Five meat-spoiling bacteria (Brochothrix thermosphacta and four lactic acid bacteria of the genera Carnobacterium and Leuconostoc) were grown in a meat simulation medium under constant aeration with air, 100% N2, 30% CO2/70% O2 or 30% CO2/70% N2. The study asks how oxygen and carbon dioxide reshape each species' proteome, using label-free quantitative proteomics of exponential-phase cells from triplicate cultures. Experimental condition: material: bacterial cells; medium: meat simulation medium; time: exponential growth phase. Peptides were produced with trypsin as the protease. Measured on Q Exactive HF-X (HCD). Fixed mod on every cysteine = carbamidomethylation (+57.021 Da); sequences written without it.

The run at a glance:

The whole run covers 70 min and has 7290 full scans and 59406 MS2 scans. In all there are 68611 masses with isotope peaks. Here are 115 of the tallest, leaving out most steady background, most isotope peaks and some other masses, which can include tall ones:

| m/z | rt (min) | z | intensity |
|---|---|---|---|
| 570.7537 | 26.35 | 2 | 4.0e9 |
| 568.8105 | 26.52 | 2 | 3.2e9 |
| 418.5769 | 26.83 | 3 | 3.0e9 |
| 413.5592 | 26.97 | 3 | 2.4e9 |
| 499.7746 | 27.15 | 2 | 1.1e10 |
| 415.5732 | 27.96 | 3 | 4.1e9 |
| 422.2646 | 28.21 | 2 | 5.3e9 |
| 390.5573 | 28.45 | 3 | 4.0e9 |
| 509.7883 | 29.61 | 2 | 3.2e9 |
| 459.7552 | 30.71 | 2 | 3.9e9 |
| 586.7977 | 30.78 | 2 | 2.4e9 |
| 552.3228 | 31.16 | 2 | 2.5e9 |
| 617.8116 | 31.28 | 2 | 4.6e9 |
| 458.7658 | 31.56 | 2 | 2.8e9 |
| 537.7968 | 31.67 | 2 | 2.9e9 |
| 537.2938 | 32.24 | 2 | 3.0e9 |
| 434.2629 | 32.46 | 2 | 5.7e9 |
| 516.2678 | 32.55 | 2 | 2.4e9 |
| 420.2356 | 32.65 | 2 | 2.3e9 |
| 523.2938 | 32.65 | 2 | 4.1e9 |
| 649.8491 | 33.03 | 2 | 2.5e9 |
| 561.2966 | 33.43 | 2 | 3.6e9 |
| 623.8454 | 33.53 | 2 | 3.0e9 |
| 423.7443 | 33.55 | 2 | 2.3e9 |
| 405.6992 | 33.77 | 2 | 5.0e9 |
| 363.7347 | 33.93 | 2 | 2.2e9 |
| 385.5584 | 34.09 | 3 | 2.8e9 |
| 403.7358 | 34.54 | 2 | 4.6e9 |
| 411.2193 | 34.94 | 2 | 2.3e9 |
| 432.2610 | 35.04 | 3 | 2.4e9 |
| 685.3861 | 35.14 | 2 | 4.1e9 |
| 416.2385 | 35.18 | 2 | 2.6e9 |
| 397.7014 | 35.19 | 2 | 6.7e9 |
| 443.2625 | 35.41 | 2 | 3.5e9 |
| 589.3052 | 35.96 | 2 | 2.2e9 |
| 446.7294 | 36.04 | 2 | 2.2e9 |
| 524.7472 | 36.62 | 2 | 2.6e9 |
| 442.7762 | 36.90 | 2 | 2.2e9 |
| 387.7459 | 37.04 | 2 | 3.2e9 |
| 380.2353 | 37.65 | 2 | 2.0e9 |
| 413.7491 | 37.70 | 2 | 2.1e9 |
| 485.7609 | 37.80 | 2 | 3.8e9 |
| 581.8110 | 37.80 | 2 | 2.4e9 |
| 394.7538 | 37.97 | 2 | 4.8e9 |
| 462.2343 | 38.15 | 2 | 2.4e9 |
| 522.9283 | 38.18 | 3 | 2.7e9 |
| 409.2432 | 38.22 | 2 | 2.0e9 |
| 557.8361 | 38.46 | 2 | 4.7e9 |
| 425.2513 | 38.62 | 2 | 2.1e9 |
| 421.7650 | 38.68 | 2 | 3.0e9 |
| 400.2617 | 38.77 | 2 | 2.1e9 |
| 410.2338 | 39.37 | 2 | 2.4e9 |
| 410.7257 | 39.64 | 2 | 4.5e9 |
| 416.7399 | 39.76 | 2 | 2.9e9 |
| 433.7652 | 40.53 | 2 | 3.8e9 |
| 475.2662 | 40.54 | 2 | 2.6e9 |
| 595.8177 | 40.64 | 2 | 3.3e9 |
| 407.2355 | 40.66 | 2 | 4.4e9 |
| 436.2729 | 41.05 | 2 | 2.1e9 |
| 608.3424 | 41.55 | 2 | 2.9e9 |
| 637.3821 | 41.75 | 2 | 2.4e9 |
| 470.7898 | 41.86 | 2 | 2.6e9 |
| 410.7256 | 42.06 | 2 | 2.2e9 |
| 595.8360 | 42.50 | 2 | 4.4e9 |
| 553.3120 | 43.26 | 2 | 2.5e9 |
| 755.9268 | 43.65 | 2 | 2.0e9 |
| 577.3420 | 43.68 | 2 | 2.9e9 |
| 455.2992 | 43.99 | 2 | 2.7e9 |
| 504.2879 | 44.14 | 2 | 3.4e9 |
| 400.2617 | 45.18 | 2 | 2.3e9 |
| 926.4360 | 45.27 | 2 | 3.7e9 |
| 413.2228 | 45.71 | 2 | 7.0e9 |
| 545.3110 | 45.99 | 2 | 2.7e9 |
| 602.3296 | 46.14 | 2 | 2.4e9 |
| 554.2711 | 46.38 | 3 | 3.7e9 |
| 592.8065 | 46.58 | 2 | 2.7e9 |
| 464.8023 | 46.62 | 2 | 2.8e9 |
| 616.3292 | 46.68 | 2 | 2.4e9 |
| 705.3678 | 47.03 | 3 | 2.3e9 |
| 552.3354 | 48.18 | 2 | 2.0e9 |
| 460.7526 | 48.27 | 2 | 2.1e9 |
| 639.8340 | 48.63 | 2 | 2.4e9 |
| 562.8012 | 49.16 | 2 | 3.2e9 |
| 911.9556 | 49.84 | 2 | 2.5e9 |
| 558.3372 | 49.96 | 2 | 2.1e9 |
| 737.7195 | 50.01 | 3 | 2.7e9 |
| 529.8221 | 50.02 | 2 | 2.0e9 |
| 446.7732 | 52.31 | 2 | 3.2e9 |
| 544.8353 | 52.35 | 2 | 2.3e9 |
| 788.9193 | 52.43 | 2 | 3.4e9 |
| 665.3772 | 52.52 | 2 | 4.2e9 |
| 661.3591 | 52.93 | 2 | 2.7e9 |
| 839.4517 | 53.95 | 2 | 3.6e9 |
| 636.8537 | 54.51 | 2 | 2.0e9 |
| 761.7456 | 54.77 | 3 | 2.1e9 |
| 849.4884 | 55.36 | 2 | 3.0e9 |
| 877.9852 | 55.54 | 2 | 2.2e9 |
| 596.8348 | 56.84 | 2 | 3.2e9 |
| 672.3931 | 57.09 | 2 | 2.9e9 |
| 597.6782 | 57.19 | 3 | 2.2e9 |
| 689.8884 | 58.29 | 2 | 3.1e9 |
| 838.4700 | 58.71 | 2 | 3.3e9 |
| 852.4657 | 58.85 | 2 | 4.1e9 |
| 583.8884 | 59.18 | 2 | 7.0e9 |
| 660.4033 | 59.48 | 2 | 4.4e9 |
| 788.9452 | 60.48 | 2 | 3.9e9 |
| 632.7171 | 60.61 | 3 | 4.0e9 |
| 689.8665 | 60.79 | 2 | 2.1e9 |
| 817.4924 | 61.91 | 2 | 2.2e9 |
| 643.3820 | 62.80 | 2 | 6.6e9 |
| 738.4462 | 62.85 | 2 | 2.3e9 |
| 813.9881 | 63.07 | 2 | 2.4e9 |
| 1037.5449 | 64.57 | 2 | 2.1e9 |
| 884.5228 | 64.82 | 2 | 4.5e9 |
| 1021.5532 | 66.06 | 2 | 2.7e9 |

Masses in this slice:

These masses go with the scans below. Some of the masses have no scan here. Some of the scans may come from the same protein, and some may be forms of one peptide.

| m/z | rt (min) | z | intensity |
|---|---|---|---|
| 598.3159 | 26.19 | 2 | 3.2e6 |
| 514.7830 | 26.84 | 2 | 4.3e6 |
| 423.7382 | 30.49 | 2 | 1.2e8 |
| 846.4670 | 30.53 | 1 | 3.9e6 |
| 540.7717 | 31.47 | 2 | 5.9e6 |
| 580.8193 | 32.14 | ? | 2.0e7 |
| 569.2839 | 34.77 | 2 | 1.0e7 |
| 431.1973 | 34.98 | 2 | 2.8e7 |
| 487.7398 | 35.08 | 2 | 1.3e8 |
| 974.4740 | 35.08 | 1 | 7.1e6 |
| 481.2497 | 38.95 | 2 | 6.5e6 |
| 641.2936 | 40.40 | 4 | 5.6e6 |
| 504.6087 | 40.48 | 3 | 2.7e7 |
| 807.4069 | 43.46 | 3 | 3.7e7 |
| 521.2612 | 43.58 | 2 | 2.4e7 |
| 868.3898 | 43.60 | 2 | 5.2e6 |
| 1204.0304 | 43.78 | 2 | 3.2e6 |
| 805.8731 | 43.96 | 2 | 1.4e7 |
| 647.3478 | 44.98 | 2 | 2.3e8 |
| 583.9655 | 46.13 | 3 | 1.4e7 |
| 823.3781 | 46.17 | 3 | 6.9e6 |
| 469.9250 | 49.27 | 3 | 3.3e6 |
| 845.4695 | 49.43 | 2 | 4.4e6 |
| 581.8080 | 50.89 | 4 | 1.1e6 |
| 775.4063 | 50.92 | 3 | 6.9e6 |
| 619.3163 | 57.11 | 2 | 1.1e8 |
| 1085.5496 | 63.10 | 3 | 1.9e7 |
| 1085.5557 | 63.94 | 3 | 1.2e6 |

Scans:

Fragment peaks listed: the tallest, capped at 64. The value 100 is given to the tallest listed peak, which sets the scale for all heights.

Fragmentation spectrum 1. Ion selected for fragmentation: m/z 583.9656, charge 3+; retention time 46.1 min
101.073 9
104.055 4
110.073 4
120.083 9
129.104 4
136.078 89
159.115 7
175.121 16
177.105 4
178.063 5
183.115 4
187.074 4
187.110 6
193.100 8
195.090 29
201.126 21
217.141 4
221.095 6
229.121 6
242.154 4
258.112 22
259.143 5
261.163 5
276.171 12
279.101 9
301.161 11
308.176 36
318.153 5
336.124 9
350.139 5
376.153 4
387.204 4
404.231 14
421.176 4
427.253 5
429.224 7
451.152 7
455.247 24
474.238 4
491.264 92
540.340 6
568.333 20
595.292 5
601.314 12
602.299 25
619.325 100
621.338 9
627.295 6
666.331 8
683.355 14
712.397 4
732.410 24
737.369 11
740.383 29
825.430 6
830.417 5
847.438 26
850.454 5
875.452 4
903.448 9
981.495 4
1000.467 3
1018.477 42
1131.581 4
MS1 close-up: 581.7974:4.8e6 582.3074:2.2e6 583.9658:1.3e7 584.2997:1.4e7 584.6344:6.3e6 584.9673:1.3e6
Labelled peaks:
175.12: y1
276.17: y2
404.23: y3
491.26: y4
619.33: y5
732.41: y6
847.44: y7
195.09: b2
308.18: b3
455.25: b4
568.33: b5
683.36: b6
740.38: b7
903.45: b8
1018.48: b9
259.14: y2-NH3
387.20: y3-NH3
474.24: y4-NH3
601.31: y5-H2O
602.30: y5-NH3
301.16: y5-H2O++
830.42: y7-NH3
1000.47: b9-H2O
427.25: a4
540.34: a5
875.45: a8
193.10: GY-CO internal
201.13: ID-CO internal
221.10: GY internal
229.12: ID internal
242.15: IQ internal
261.16: IF internal
279.10: YD internal
336.12: DGY internal
451.15: DGYD internal
101.07: Q immonium
110.07: H immonium
120.08: F immonium
136.08: Y immonium
Candidate: GHIFIDGYDIQSQTR (confident, 99%)
Likely co-fragmented peptide: SVMLAAGDTFR (2+), giving b2 187.11, b3 318.15, y5 595.29, y6 666.33, y7 737.37, y8 850.45, y9 981.50

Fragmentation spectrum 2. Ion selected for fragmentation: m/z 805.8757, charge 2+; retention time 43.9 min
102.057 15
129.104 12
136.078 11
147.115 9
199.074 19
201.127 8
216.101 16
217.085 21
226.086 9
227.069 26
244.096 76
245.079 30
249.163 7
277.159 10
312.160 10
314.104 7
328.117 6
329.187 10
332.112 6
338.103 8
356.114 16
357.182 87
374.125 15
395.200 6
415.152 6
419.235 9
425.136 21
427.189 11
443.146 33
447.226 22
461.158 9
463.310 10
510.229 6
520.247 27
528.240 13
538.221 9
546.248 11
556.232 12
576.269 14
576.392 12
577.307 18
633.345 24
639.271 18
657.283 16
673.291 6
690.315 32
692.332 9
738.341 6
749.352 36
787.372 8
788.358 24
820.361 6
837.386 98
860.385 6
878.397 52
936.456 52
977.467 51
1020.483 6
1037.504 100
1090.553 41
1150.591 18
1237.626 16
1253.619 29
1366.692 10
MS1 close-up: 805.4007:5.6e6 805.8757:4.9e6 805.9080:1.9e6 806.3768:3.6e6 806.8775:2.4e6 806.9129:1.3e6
Labelled peaks:
147.12: y1
447.23: y4
576.27: y5
690.32: y6
837.39: y7
936.46: y8
1037.50: y9
1150.59: y10
1237.63: y11
245.08: b2
374.13: b3
461.16: b4
129.10: y1-H2O
673.29: y6-NH3
820.36: y7-NH3
1020.48: y9-NH3
227.07: b2-H2O
356.11: b3-H2O
443.15: b4-H2O
556.23: b5-H2O
657.28: b6-H2O
102.06: a1
217.09: a2
201.13: SL internal
314.10: DES-H2O internal
332.11: DES internal
Candidate: EDESLTVFNEGNEK (confident, 99%)
Likely co-fragmented peptide: NEIYLVEGDSAGGSAK (2+), giving b2 244.10, b3 357.18, b4 520.25, y8 692.33, y9 749.35, y10 878.40, y11 977.47, y12 1090.55, y13 1253.62

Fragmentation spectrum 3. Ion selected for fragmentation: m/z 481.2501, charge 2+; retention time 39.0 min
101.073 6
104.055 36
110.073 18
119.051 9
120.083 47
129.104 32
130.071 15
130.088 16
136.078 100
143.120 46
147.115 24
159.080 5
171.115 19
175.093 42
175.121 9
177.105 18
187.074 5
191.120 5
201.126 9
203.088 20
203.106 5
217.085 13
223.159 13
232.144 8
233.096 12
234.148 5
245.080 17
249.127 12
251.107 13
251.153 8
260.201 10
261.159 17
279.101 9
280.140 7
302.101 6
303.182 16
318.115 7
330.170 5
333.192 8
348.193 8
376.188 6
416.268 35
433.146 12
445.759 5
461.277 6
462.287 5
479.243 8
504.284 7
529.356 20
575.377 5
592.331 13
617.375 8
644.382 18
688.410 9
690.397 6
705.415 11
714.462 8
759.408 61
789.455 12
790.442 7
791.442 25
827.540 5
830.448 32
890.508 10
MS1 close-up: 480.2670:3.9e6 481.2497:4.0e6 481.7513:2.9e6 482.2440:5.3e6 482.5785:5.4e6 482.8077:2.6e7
Labelled peaks:
175.12: y1
232.14: y2
303.18: y3
416.27: y4
529.36: y5
644.38: y6
759.41: y7
830.45: y8
203.09: b2
318.12: b3
433.15: b4
175.09: a2
302.10: ADD internal
104.06: M immonium
Candidate: MADDIIAGR (confident, 99%)

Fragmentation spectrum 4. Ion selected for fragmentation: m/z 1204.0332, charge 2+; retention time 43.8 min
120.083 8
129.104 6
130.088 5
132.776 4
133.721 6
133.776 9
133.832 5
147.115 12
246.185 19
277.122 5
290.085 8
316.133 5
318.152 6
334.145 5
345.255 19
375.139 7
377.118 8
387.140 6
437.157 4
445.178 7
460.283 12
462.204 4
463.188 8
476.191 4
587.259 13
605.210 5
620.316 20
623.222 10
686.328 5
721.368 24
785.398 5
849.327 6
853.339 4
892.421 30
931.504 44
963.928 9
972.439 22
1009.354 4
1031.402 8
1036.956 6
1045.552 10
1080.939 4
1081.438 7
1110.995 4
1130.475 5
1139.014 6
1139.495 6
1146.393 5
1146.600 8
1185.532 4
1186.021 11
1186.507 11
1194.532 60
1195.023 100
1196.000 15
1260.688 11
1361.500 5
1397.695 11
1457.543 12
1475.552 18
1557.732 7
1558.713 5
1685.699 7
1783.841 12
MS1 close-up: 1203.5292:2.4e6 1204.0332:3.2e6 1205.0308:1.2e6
Labelled peaks:
147.12: y1
246.19: y2
345.26: y3
460.28: y4
620.32: y5
721.37: y6
931.50: y8
1045.55: y9
1146.60: y10
1397.70: y12
1557.73: y13
1783.84: y15
892.42: y15++
972.44: y16++
1036.96: y17++
1139.01: y19++
334.15: b3
463.19: b4
623.22: b5
849.33: b7
1009.35: b8
1361.50: b11
1475.55: b12
1685.70: b14
1031.40: b17++
1080.94: b18++
1130.48: b19++
129.10: y1-H2O
130.09: y1-NH3
963.93: y16-NH3++
316.13: b3-H2O
445.18: b4-H2O
605.21: b5-H2O
1457.54: b12-H2O
1194.53: precursor-H2O++
1195.02: precursor-NH3++
277.12: FE internal
290.09: EC internal
375.14: CDV internal
377.12: TCD internal
387.14: ECP internal
437.16: FEC internal
476.19: TCDV internal
587.26: PLTCD internal
686.33: PLTCDV internal
120.08: F immonium
1081.44: b18++ isotope
Candidate: EGFECPECHNTNPLTCDVVK with an M+1 precursor (confident, 99%)

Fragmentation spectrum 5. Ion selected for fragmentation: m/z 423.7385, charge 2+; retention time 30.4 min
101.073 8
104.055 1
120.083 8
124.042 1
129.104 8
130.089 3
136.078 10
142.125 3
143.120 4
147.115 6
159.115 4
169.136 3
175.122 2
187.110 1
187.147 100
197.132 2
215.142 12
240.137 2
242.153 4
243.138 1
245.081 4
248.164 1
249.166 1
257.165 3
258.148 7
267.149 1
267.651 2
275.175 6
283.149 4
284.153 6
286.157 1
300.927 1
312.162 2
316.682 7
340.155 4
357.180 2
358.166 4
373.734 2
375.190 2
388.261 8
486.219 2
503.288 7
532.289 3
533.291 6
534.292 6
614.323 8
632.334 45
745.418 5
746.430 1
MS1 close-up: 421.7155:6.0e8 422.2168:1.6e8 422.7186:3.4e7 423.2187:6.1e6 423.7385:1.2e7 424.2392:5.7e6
Labelled peaks:
147.12: y1
275.18: y2
388.26: y3
503.29: y4
632.33: y5
745.42: y6
215.14: b2
129.10: y1-H2O
130.09: y1-NH3
257.17: y2-H2O
258.15: y2-NH3
614.32: y5-H2O
197.13: b2-H2O
187.15: a2
242.15: LQ internal
243.14: IE internal
245.08: ED internal
340.16: IED-H2O internal
357.18: DLQ internal
358.17: IED internal
101.07: Q immonium
Candidate: TIEDLQK (confident, 99%)

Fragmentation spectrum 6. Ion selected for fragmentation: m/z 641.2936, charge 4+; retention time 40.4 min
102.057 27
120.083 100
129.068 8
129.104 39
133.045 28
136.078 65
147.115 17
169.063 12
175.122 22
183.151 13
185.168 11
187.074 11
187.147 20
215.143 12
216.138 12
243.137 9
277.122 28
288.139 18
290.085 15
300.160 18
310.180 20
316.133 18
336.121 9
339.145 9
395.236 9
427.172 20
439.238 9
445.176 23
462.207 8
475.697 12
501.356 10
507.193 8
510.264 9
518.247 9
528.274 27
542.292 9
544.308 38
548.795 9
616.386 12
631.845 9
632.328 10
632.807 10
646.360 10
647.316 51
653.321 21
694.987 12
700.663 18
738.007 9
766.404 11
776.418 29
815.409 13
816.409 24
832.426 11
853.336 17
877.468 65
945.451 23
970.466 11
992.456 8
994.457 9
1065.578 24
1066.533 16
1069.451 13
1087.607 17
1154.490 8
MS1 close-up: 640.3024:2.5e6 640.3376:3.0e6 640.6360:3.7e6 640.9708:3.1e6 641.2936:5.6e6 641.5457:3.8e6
Labelled peaks:
175.12: y1
501.36: y4
616.39: y5
776.42: y6
877.47: y7
439.24: y7++
1087.61: y9
544.31: y9++
970.47: y16++
647.32: y16+++
700.66: y17+++
187.07: b2
169.06: b2-H2O
316.13: b3-H2O
445.18: b4-H2O
102.06: a1
120.08: F immonium
133.05: C(cam) immonium
Candidate: EGFECPECHNTNPLTCDVVKR (probable, 90%)
Likely co-fragmented peptide: HGM[+15.9949]TPIICCGETLEQR (3+), giving y5 646.36, b6 653.32, b7 766.40, y7 832.43, y8 992.46

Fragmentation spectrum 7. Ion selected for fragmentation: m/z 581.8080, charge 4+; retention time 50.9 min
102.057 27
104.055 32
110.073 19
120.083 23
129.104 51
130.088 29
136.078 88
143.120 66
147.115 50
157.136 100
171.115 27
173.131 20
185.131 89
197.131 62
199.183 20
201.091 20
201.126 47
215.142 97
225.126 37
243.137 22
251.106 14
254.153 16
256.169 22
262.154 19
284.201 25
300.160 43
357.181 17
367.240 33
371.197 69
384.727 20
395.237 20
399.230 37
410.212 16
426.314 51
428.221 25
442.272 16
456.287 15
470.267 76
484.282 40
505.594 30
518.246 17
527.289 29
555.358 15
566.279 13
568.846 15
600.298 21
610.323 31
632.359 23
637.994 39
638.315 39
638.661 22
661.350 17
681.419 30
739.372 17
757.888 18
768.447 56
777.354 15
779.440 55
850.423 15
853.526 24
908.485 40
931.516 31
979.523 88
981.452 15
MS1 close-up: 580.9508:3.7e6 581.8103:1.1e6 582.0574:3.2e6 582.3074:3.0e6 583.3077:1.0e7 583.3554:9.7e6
Labelled peaks:
147.12: y1
681.42: y6
768.45: y7
384.73: y7++
931.52: y8
600.30: y15+++
637.99: y16+++
243.14: b2
300.16: b3
129.10: y1-H2O
130.09: y1-NH3
225.13: b2-H2O
395.24: b4-H2O
102.06: a1
215.14: a2
284.20: LGL internal
104.06: M immonium
110.07: H immonium
136.08: Y immonium
Candidate: ELGLLNNHIEEMYSGHQLVK (probable, 90%)

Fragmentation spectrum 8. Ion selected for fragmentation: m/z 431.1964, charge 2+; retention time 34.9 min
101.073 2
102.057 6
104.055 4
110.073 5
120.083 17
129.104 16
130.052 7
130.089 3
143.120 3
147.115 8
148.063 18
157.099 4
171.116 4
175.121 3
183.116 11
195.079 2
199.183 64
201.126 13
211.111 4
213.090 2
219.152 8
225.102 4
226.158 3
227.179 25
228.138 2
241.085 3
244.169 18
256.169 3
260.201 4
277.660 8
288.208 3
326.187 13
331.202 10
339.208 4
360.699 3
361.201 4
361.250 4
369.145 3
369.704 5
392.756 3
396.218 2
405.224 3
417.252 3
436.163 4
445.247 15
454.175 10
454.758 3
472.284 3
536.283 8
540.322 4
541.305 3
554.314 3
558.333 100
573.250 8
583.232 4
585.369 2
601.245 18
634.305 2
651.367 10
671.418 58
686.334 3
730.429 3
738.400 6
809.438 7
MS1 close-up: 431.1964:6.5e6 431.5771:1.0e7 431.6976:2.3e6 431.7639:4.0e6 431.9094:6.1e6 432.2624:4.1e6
Labelled peaks:
148.06: y1
225.10: b2
454.18: b5
601.25: b6
130.05: y1-H2O
436.16: b5-H2O
583.23: b6-H2O
110.07: H immonium
120.08: F immonium
Candidate: HSGGDFIE (possible, 50%)

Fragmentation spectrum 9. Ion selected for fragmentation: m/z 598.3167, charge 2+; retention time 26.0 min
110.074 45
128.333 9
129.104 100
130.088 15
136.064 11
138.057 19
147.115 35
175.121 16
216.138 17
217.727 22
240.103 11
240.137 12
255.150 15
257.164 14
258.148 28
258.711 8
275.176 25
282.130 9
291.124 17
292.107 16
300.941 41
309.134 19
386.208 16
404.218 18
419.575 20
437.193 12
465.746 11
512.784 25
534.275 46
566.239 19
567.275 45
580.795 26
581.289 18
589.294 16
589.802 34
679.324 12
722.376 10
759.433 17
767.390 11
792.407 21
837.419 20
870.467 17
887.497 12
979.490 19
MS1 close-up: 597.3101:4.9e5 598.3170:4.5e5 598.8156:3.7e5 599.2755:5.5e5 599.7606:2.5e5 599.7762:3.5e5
Labelled peaks:
147.12: y1
275.18: y2
404.22: y3
759.43: y6
887.50: y7
512.78: y8++
309.13: b3
437.19: b4
566.24: b5
679.32: b6
792.41: b7
129.10: y1-H2O
130.09: y1-NH3
257.16: y2-H2O
258.15: y2-NH3
386.21: y3-H2O
870.47: y7-NH3
291.12: b3-H2O
292.11: b3-NH3
589.80: precursor-NH3++
110.07: H immonium
Candidate: GNHQELIEQK (confident, 99%)

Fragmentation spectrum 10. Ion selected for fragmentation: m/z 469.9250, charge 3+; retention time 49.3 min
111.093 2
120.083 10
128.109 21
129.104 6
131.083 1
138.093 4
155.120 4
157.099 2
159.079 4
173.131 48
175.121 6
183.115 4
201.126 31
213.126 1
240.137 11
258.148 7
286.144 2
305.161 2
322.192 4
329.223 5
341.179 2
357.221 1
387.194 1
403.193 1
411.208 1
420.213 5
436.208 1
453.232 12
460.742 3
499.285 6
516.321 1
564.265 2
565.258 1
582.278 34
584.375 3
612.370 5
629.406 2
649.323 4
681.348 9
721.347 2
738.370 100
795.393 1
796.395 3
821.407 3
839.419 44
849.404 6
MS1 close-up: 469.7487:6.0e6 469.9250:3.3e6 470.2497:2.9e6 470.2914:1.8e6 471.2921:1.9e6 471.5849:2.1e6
Labelled peaks:
649.32: y7
796.40: y8
499.29: b4
612.37: b5
129.10: y1-H2O
201.13: y2-NH3
120.08: F immonium
Candidate: RGVWIFGTDASAK (probable, 90%)

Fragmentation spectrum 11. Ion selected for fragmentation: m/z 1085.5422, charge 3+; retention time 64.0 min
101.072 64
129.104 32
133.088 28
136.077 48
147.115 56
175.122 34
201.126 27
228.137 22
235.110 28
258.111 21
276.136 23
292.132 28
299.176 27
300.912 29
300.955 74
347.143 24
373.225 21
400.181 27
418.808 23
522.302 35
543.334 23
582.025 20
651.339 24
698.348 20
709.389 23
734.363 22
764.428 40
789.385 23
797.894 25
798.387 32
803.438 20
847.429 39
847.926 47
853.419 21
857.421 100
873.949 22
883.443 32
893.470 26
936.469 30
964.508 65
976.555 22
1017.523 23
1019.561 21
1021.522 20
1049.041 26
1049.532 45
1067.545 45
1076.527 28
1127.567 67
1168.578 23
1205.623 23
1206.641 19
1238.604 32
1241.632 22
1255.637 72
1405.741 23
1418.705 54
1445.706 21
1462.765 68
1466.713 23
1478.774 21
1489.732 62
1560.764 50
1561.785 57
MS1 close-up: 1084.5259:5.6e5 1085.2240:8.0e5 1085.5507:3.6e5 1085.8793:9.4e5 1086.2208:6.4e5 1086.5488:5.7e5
Labelled peaks:
147.12: y1
522.30: y4
651.34: y5
764.43: y6
893.47: y7
964.51: y8
1127.57: y9
1255.64: y10
1418.71: y11
1489.73: y12
1560.76: y13
347.14: b3
698.35: b13++
1466.71: b14
798.39: b15++
847.93: b16++
883.44: b17++
129.10: y1-H2O
1238.60: y10-NH3
789.39: b15-H2O++
228.14: GVA internal
299.18: GVAA internal
101.07: Q immonium
136.08: Y immonium
Candidate: MSQLTDQVHQGVAAQ[+0.9840]VAAYQYAELEDLFK (likely, 65%); alternatively MSQLTDQVHQGVAAQVAAYQYAELEDLFK with an M+1 precursor (unlikely, 15%); alternatively MSQLTDQ[+0.9840]VHQGVAAQVAAYQYAELEDLFK (unlikely, 5%); alternatively MSQLTDQVHQ[+0.9840]GVAAQVAAYQYAELEDLFK (unlikely, 5%)

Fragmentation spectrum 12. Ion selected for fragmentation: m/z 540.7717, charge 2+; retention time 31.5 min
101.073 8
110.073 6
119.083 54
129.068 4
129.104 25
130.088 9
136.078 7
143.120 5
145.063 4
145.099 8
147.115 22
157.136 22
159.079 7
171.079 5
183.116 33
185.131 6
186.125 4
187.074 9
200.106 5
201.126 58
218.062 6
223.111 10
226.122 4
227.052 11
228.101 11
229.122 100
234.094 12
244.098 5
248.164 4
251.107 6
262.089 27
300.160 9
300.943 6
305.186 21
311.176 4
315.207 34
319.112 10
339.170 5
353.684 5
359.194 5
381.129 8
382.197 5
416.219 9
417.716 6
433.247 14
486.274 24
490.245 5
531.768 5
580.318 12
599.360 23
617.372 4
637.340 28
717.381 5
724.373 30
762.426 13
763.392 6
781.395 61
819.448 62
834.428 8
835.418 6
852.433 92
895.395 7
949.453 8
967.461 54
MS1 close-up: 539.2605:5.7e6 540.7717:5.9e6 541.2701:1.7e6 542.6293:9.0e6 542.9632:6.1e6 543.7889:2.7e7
Labelled peaks:
147.12: y1
315.21: y3
486.27: y5
599.36: y6
762.43: y7
819.45: y8
490.25: y9++
262.09: b2
319.11: b3
129.10: y1-H2O
130.09: y1-NH3
201.13: y2-NH3
234.09: a2
531.77: precursor-H2O++
381.13: CGY internal
136.08: Y immonium
Candidate: TCGYLGNPAK (confident, 99%)
Likely co-fragmented peptide: LDAGSGFQGTK (2+), giving b2 229.12, y2 248.16, b3 300.16, y3 305.19, y4 433.25, y5 580.32, y6 637.34, y7 724.37, y8 781.40, y9 852.43, y10 967.46

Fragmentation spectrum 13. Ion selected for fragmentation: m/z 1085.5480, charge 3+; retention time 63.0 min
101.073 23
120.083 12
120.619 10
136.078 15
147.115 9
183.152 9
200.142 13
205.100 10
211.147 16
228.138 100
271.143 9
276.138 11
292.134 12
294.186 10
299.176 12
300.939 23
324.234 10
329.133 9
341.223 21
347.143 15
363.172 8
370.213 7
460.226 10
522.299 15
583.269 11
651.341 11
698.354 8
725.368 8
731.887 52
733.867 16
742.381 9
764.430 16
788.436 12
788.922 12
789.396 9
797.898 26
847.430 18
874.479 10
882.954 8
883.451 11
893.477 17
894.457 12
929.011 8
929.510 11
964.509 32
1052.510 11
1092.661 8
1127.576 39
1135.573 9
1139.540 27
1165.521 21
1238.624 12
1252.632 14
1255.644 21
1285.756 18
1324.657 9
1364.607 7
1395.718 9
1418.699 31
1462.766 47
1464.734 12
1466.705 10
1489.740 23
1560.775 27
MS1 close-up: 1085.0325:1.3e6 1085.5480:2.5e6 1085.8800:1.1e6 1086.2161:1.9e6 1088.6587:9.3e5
Labelled peaks:
147.12: y1
294.19: y2
522.30: y4
651.34: y5
764.43: y6
893.48: y7
964.51: y8
1127.58: y9
1255.64: y10
1418.70: y11
1489.74: y12
1560.78: y13
894.46: y15++
347.14: b3
460.23: b4
1324.66: b12
698.35: b13++
1466.71: b14
733.87: b14++
797.90: b15++
847.43: b16++
882.95: b17++
1238.62: y10-NH3
329.13: b3-H2O
228.14: GVA internal
271.14: AAQ internal
299.18: AQV internal
363.17: AYQ internal
370.21: VAAQ internal
101.07: Q immonium
120.08: F immonium
136.08: Y immonium
883.45: b17++ isotope
Candidate: MSQLTDQVHQGVAAQVAAYQYAELEDLFK with an M+1 precursor (confident, 99%)

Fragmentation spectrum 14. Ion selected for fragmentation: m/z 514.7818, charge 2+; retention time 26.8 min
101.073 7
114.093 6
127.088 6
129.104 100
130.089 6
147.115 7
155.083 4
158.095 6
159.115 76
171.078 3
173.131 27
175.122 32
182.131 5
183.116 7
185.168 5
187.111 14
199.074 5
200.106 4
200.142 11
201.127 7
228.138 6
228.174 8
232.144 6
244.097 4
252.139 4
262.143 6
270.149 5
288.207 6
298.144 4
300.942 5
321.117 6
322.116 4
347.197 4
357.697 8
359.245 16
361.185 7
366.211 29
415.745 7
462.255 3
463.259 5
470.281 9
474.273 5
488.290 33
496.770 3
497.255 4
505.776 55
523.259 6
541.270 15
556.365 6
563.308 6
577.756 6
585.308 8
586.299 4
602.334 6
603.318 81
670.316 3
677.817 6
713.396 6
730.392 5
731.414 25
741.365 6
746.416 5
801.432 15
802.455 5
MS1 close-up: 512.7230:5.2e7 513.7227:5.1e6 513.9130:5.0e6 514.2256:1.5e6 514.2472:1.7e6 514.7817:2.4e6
Labelled peaks:
175.12: y1
361.19: y3
474.27: y4
602.33: y5
730.39: y6
801.43: y7
228.14: b2
158.10: y1-NH3
585.31: y5-NH3
101.07: a1
200.14: a2
505.78: precursor-H2O++
Candidate: QVAQQIGER (probable, 90%)

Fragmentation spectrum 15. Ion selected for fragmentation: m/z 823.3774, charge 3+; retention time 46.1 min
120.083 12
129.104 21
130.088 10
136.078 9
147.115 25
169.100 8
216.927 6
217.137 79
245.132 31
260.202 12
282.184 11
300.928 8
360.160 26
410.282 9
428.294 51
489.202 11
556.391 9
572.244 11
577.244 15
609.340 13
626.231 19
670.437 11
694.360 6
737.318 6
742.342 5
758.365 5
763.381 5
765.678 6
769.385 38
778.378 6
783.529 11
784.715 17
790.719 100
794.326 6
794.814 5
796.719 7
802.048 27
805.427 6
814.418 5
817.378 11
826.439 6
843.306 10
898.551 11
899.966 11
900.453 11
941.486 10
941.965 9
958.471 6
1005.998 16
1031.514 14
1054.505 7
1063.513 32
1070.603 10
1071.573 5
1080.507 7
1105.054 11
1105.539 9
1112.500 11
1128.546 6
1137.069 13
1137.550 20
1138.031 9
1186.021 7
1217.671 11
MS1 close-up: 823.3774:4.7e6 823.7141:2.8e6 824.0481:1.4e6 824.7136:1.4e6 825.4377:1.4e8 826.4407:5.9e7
Labelled peaks: none
Candidate: unknown

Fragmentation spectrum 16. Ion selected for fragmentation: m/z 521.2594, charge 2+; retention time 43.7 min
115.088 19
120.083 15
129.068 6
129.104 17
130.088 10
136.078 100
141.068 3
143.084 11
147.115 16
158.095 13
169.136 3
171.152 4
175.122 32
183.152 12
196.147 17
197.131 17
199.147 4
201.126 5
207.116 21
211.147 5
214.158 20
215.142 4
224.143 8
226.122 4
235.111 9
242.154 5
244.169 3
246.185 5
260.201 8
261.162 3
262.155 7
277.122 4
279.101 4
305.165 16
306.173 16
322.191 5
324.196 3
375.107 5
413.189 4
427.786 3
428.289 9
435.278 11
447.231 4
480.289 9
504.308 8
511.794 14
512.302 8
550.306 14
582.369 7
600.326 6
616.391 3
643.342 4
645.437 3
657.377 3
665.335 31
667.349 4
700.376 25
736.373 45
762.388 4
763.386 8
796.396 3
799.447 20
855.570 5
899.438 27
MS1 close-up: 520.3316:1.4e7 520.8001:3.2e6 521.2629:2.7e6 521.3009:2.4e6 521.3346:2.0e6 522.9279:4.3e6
Labelled peaks:
175.12: y1
435.28: y3
550.31: y4
665.34: y5
736.37: y6
899.44: y7
143.08: b2
158.10: y1-NH3
115.09: a2
207.12: AY-CO internal
235.11: AY internal
261.16: FI internal
120.08: F immonium
136.08: Y immonium
Candidate: AAYADDFIR (confident, 98%)

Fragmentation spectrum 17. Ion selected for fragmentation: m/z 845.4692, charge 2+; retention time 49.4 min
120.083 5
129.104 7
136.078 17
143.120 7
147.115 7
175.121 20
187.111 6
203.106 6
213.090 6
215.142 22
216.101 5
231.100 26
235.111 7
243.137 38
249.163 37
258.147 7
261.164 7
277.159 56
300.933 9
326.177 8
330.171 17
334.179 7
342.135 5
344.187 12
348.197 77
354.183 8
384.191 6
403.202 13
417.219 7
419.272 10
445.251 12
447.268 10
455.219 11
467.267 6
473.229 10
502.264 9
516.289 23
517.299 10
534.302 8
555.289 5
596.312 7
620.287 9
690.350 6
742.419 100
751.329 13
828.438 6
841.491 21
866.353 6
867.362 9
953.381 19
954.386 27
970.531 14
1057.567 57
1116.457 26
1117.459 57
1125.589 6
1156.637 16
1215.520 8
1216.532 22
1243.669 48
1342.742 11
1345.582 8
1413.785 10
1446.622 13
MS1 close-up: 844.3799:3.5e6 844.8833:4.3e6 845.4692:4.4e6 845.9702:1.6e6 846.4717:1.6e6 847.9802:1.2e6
Labelled peaks:
147.12: y1
517.30: y4
742.42: y6
841.49: y7
970.53: y8
1057.57: y9
1156.64: y10
1243.67: y11
1342.74: y12
1413.79: y13
277.16: b2
348.20: b3
447.27: b4
534.30: b5
129.10: y1-H2O
258.15: y2-H2O
516.29: b5-H2O
249.16: a2
419.27: a4
187.11: VS internal
215.14: LE-CO internal
235.11: YA internal
243.14: LE internal
326.18: EVP internal
334.18: YAV internal
354.18: PQQ internal
467.27: PQQL internal
596.31: PQQLE internal
136.08: Y immonium
Candidate: IYAVSVSEVPQQLEK (confident, 99%)

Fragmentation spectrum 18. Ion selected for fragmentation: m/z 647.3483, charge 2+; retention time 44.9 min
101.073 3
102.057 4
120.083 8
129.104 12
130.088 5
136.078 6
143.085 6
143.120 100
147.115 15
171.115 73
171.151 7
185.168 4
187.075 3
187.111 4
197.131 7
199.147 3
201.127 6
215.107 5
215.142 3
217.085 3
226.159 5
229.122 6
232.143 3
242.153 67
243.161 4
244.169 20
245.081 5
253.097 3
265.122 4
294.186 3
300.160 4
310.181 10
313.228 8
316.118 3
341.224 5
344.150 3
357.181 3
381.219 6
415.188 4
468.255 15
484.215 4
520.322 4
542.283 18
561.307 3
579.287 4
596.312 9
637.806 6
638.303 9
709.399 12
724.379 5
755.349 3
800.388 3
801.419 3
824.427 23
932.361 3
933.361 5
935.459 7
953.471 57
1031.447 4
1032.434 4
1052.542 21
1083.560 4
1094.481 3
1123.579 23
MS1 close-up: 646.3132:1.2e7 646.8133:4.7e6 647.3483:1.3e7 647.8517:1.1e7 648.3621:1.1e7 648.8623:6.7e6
Labelled peaks:
147.12: y1
310.18: y2
381.22: y3
468.26: y4
596.31: y5
709.40: y6
824.43: y7
953.47: y8
1052.54: y9
1123.58: y10
171.12: b2
242.15: b3
341.22: b4
129.10: y1-H2O
130.09: y1-NH3
579.29: y5-NH3
935.46: y8-H2O
143.12: a2
313.23: a4
201.13: VE-CO internal
217.09: ED-CO internal
229.12: VE internal
245.08: ED internal
300.16: AVE internal
344.15: VED internal
357.18: DLQ internal
415.19: AVED internal
101.07: Q immonium
102.06: E immonium
136.08: Y immonium
Candidate: GIAVEDLQSAYK (confident, 99%)

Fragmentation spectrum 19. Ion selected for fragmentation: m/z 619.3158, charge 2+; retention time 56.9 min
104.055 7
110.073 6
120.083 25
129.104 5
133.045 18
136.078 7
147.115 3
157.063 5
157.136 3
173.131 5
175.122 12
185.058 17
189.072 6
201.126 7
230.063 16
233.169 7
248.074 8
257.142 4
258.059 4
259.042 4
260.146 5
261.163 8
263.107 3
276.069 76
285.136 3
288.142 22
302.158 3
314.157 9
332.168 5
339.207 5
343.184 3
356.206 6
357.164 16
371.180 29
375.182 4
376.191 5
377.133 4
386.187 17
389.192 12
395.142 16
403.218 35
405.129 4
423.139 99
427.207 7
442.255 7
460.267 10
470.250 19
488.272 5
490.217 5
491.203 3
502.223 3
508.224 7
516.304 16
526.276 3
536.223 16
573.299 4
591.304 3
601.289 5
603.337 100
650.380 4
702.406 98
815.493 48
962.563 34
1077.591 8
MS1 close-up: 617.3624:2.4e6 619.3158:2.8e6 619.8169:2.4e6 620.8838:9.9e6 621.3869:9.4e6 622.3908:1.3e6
Labelled peaks:
175.12: y1
403.22: y3
516.30: y4
603.34: y5
702.41: y6
815.49: y7
962.56: y8
1077.59: y9
276.07: b2
423.14: b3
536.22: b4
386.19: y3-NH3
258.06: b2-H2O
405.13: b3-H2O
133.05: a1
248.07: a2
395.14: a3
173.13: SL-CO internal
201.13: SL internal
233.17: FL-CO internal
261.16: FL internal
263.11: DF internal
376.19: DFL internal
104.06: M immonium
120.08: F immonium
Candidate: CDFLVSLPMR (confident, 99%)

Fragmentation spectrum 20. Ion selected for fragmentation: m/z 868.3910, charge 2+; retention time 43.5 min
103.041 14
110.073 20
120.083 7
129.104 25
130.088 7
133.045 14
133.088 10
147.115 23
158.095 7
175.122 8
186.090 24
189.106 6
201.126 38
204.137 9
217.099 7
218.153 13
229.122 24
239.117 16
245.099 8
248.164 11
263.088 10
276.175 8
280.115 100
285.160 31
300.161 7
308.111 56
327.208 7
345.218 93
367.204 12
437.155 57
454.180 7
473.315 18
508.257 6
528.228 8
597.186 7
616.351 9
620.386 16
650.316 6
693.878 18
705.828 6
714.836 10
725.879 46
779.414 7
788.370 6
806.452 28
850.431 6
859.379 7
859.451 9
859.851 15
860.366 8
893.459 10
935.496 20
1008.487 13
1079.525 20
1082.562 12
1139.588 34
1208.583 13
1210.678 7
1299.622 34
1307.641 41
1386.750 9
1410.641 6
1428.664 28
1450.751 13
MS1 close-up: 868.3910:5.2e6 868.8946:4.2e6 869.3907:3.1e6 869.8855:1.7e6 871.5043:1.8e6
Labelled peaks:
147.12: y1
248.16: y2
345.22: y3
473.32: y4
620.39: y5
806.45: y7
935.50: y8
1082.56: y9
1139.59: y10
1299.62: y11
650.32: y11++
1428.66: y12
714.84: y12++
788.37: y13++
308.11: b2
437.16: b3
597.19: b4
129.10: y1-H2O
130.09: y1-NH3
327.21: y3-H2O
705.83: y12-H2O++
133.05: a1
280.12: a2
859.38: precursor-H2O++
276.18: FK internal
120.08: F immonium
Candidate: CFECGFEGEFKPTK (confident, 99%)

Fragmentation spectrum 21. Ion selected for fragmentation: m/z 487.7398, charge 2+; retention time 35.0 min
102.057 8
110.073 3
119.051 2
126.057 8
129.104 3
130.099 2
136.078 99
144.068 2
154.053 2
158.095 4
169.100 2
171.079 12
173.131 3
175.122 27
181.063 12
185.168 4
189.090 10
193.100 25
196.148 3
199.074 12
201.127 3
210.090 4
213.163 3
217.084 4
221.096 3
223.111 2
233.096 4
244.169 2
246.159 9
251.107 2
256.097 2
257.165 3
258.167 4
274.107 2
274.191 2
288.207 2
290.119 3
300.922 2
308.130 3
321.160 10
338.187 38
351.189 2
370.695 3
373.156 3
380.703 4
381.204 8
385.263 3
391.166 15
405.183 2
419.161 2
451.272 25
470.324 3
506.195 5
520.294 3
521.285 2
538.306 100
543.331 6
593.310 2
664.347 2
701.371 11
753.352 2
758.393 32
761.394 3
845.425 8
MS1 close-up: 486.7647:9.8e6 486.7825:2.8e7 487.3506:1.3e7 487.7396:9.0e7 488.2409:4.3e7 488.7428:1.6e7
Labelled peaks:
175.12: y1
338.19: y2
451.27: y3
538.31: y4
701.37: y5
351.19: y5++
758.39: y6
845.43: y7
217.08: b2
274.11: b3
158.10: y1-NH3
321.16: y2-NH3
520.29: y4-H2O
370.70: y6-H2O++
199.07: b2-H2O
256.10: b3-H2O
419.16: b4-H2O
506.20: b5-H2O
102.06: a1
189.09: a2
173.13: SI-CO internal
193.10: GY-CO internal
201.13: SI internal
221.10: GY internal
223.11: YS-CO internal
233.10: YS-H2O internal
251.11: YS internal
290.12: SGY-H2O internal
308.13: SGY internal
136.08: Y immonium
Candidate: ESGYSIYR (confident, 99%)

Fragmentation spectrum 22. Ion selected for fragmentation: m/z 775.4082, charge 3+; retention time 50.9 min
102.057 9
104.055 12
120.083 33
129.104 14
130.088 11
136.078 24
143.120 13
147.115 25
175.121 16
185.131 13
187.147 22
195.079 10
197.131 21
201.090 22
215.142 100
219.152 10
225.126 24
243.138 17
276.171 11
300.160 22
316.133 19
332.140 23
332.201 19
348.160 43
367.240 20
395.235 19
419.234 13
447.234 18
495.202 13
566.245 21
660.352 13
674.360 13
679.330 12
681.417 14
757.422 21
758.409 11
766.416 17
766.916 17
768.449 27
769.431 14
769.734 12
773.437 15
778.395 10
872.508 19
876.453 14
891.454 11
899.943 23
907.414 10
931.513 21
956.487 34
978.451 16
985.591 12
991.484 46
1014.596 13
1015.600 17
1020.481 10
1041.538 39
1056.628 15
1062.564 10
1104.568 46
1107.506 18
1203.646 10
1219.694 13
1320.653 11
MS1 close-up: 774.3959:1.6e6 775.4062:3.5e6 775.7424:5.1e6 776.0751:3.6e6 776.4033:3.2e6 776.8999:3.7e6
The same neutral mass as scan 7, in a different charge state and at about the same time. The peaks in common include that scan's b2, b3, y1, y6, y7 and y8.
Labelled peaks:
147.12: y1
681.42: y6
768.45: y7
931.51: y8
1062.56: y9
1320.65: y11
899.94: y15++
956.49: y16++
1041.54: y18++
243.14: b2
300.16: b3
129.10: y1-H2O
130.09: y1-NH3
225.13: b2-H2O
395.24: b4-H2O
102.06: a1
215.14: a2
769.73: precursor-NH3+++
104.06: M immonium
136.08: Y immonium
Candidate: ELGLLNNHIEEMYSGHQLVK (probable, 90%)
Likely co-fragmented peptide: AEFVIDTTGEALER (2+), giving y1 175.12, b2 201.09, b3 348.16, b4 447.23, y6 674.36, y8 876.45, y9 991.48, y10 1104.57, y11 1203.65

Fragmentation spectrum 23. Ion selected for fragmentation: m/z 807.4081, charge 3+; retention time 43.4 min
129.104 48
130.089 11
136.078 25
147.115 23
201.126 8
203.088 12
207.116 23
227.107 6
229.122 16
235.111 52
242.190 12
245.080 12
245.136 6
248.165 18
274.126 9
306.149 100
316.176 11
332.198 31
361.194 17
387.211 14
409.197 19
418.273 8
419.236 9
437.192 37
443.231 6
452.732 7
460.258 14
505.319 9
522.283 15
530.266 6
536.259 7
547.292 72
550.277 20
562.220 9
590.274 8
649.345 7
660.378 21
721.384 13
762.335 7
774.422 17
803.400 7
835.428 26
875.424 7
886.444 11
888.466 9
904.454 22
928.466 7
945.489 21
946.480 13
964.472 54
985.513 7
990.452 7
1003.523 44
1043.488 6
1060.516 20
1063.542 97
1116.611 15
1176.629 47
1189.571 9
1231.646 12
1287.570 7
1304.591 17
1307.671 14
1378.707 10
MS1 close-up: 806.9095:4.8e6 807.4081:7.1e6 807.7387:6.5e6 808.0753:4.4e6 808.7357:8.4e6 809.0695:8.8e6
Labelled peaks:
147.12: y1
332.20: y3
460.26: y4
547.29: y5
660.38: y6
774.42: y7
888.47: y8
945.49: y9
1060.52: y10
1189.57: y11
1304.59: y12
242.19: b2
803.40: b7
904.45: b8
452.73: b8++
1003.52: b9
1116.61: b10
1231.65: b11
129.10: y1-H2O
130.09: y1-NH3
443.23: y4-NH3
530.27: y5-NH3
928.47: y9-NH3
1043.49: y10-NH3
1287.57: y12-NH3
886.44: b8-H2O
985.51: b9-H2O
562.22: PEGYD internal
136.08: Y immonium
Candidate: KLPEGYDTVLDEDGNNISQGQK (probable, 90%)
Likely co-fragmented peptide: YAAMIVENSESGITK (2+), giving b2 235.11, y2 248.17, b3 306.15, y4 418.27, b4 437.19, b5 550.28, b6 649.35, y7 721.38, y8 835.43, y9 964.47, y10 1063.54, y11 1176.63, y12 1307.67, y13 1378.71

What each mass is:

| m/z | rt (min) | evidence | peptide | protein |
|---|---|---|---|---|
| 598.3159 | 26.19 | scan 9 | GNHQELIEQK | ABC transporter ATP-binding protein (A0A1D2L2S1) |
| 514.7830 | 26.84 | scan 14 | QVAQQIGER | gmuB |
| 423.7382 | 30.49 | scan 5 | TIEDLQK | rlmB |
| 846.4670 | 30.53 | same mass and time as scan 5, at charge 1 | TIEDLQK | rlmB |
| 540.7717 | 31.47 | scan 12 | TCGYLGNPAK | nrdD |
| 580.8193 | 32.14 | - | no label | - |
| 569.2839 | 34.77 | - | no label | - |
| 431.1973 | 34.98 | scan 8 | HSGGDFIE (uncertain) | nrdD, if the peptide is right |
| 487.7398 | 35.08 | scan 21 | ESGYSIYR | Uncharacterized protein (A0A1D2K4H5) |
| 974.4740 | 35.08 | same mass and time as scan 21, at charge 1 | ESGYSIYR | Uncharacterized protein (A0A1D2K4H5) |
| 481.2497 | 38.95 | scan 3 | MADDIIAGR | rlmB |
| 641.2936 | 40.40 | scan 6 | EGFECPECHNTNPLTCDVVKR | nrdD |
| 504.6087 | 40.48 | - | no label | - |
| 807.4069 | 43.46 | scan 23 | KLPEGYDTVLDEDGNNISQGQK | ABC transporter ATP-binding protein (A0A1D2L2S1) |
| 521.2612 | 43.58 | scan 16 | AAYADDFIR | ABC transporter ATP-binding protein (A0A1D2L2S1) |
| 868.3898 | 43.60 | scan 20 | CFECGFEGEFKPTK | nrdD |
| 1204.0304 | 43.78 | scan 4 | EGFECPECHNTNPLTCDVVK with an M+1 precursor | nrdD |
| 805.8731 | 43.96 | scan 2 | EDESLTVFNEGNEK | ABC transporter ATP-binding protein (A0A1D2L2S1) |
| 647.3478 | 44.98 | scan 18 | GIAVEDLQSAYK | Uncharacterized protein (A0A1D2K4H5) |
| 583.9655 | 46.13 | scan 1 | GHIFIDGYDIQSQTR | ABC transporter ATP-binding protein (A0A1D2L2S1) |
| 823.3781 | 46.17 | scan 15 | no label | - |
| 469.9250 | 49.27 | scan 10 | RGVWIFGTDASAK | rlmB |
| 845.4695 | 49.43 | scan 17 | IYAVSVSEVPQQLEK | gmuB |
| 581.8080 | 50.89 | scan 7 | ELGLLNNHIEEMYSGHQLVK | ABC transporter ATP-binding protein (A0A1D2L2S1) |
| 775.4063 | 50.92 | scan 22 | ELGLLNNHIEEMYSGHQLVK | ABC transporter ATP-binding protein (A0A1D2L2S1) |
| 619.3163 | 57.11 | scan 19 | CDFLVSLPMR | rlmB |
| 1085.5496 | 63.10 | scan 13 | MSQLTDQVHQGVAAQVAAYQYAELEDLFK with an M+1 precursor | rlmB |
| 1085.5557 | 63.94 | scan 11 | MSQLTDQVHQGVAAQ[+0.9840]VAAYQYAELEDLFK (modification uncertain) | rlmB |

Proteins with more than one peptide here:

- Scans 1, 2, 7, 9, 16, 22 and 23: 6 peptides of ABC transporter ATP-binding protein (BTBSAS_160006, A0A1D2L2S1). These scans cover residues 215-234, 239-252, 417-431, 474-504 and 578-587 of its 602 residues.
- Scans 3, 5, 10, 11, 13 and 19: 5 peptides of 23S rRNA (Guanosine(2251)-2'-O)-methyltransferase RlmB (rlmB, A0A1D2KGZ7). These scans cover residues 1-9, 58-86, 160-179 and 210-219 of its 247 residues.
- Scans 4, 6, 12 and 20: 4 peptides of Anaerobic ribonucleoside-triphosphate reductase (nrdD, A0A291BWD3). These scans cover residues 555-599 of its 623 residues. Scan 8 may belong here too.
- Scans 14 and 17: 2 peptides of Oligo-alpha-mannoside phosphotransferase system enzyme IIB (gmuB, A0A1D2KES4). These scans cover residues 36-50 and 68-76 of its 106 residues.
- Scans 18 and 21: 2 peptides of Uncharacterized protein (BTBSAS_30072, A0A1D2K4H5). These scans cover residues 34-45 and 67-74 of its 89 residues.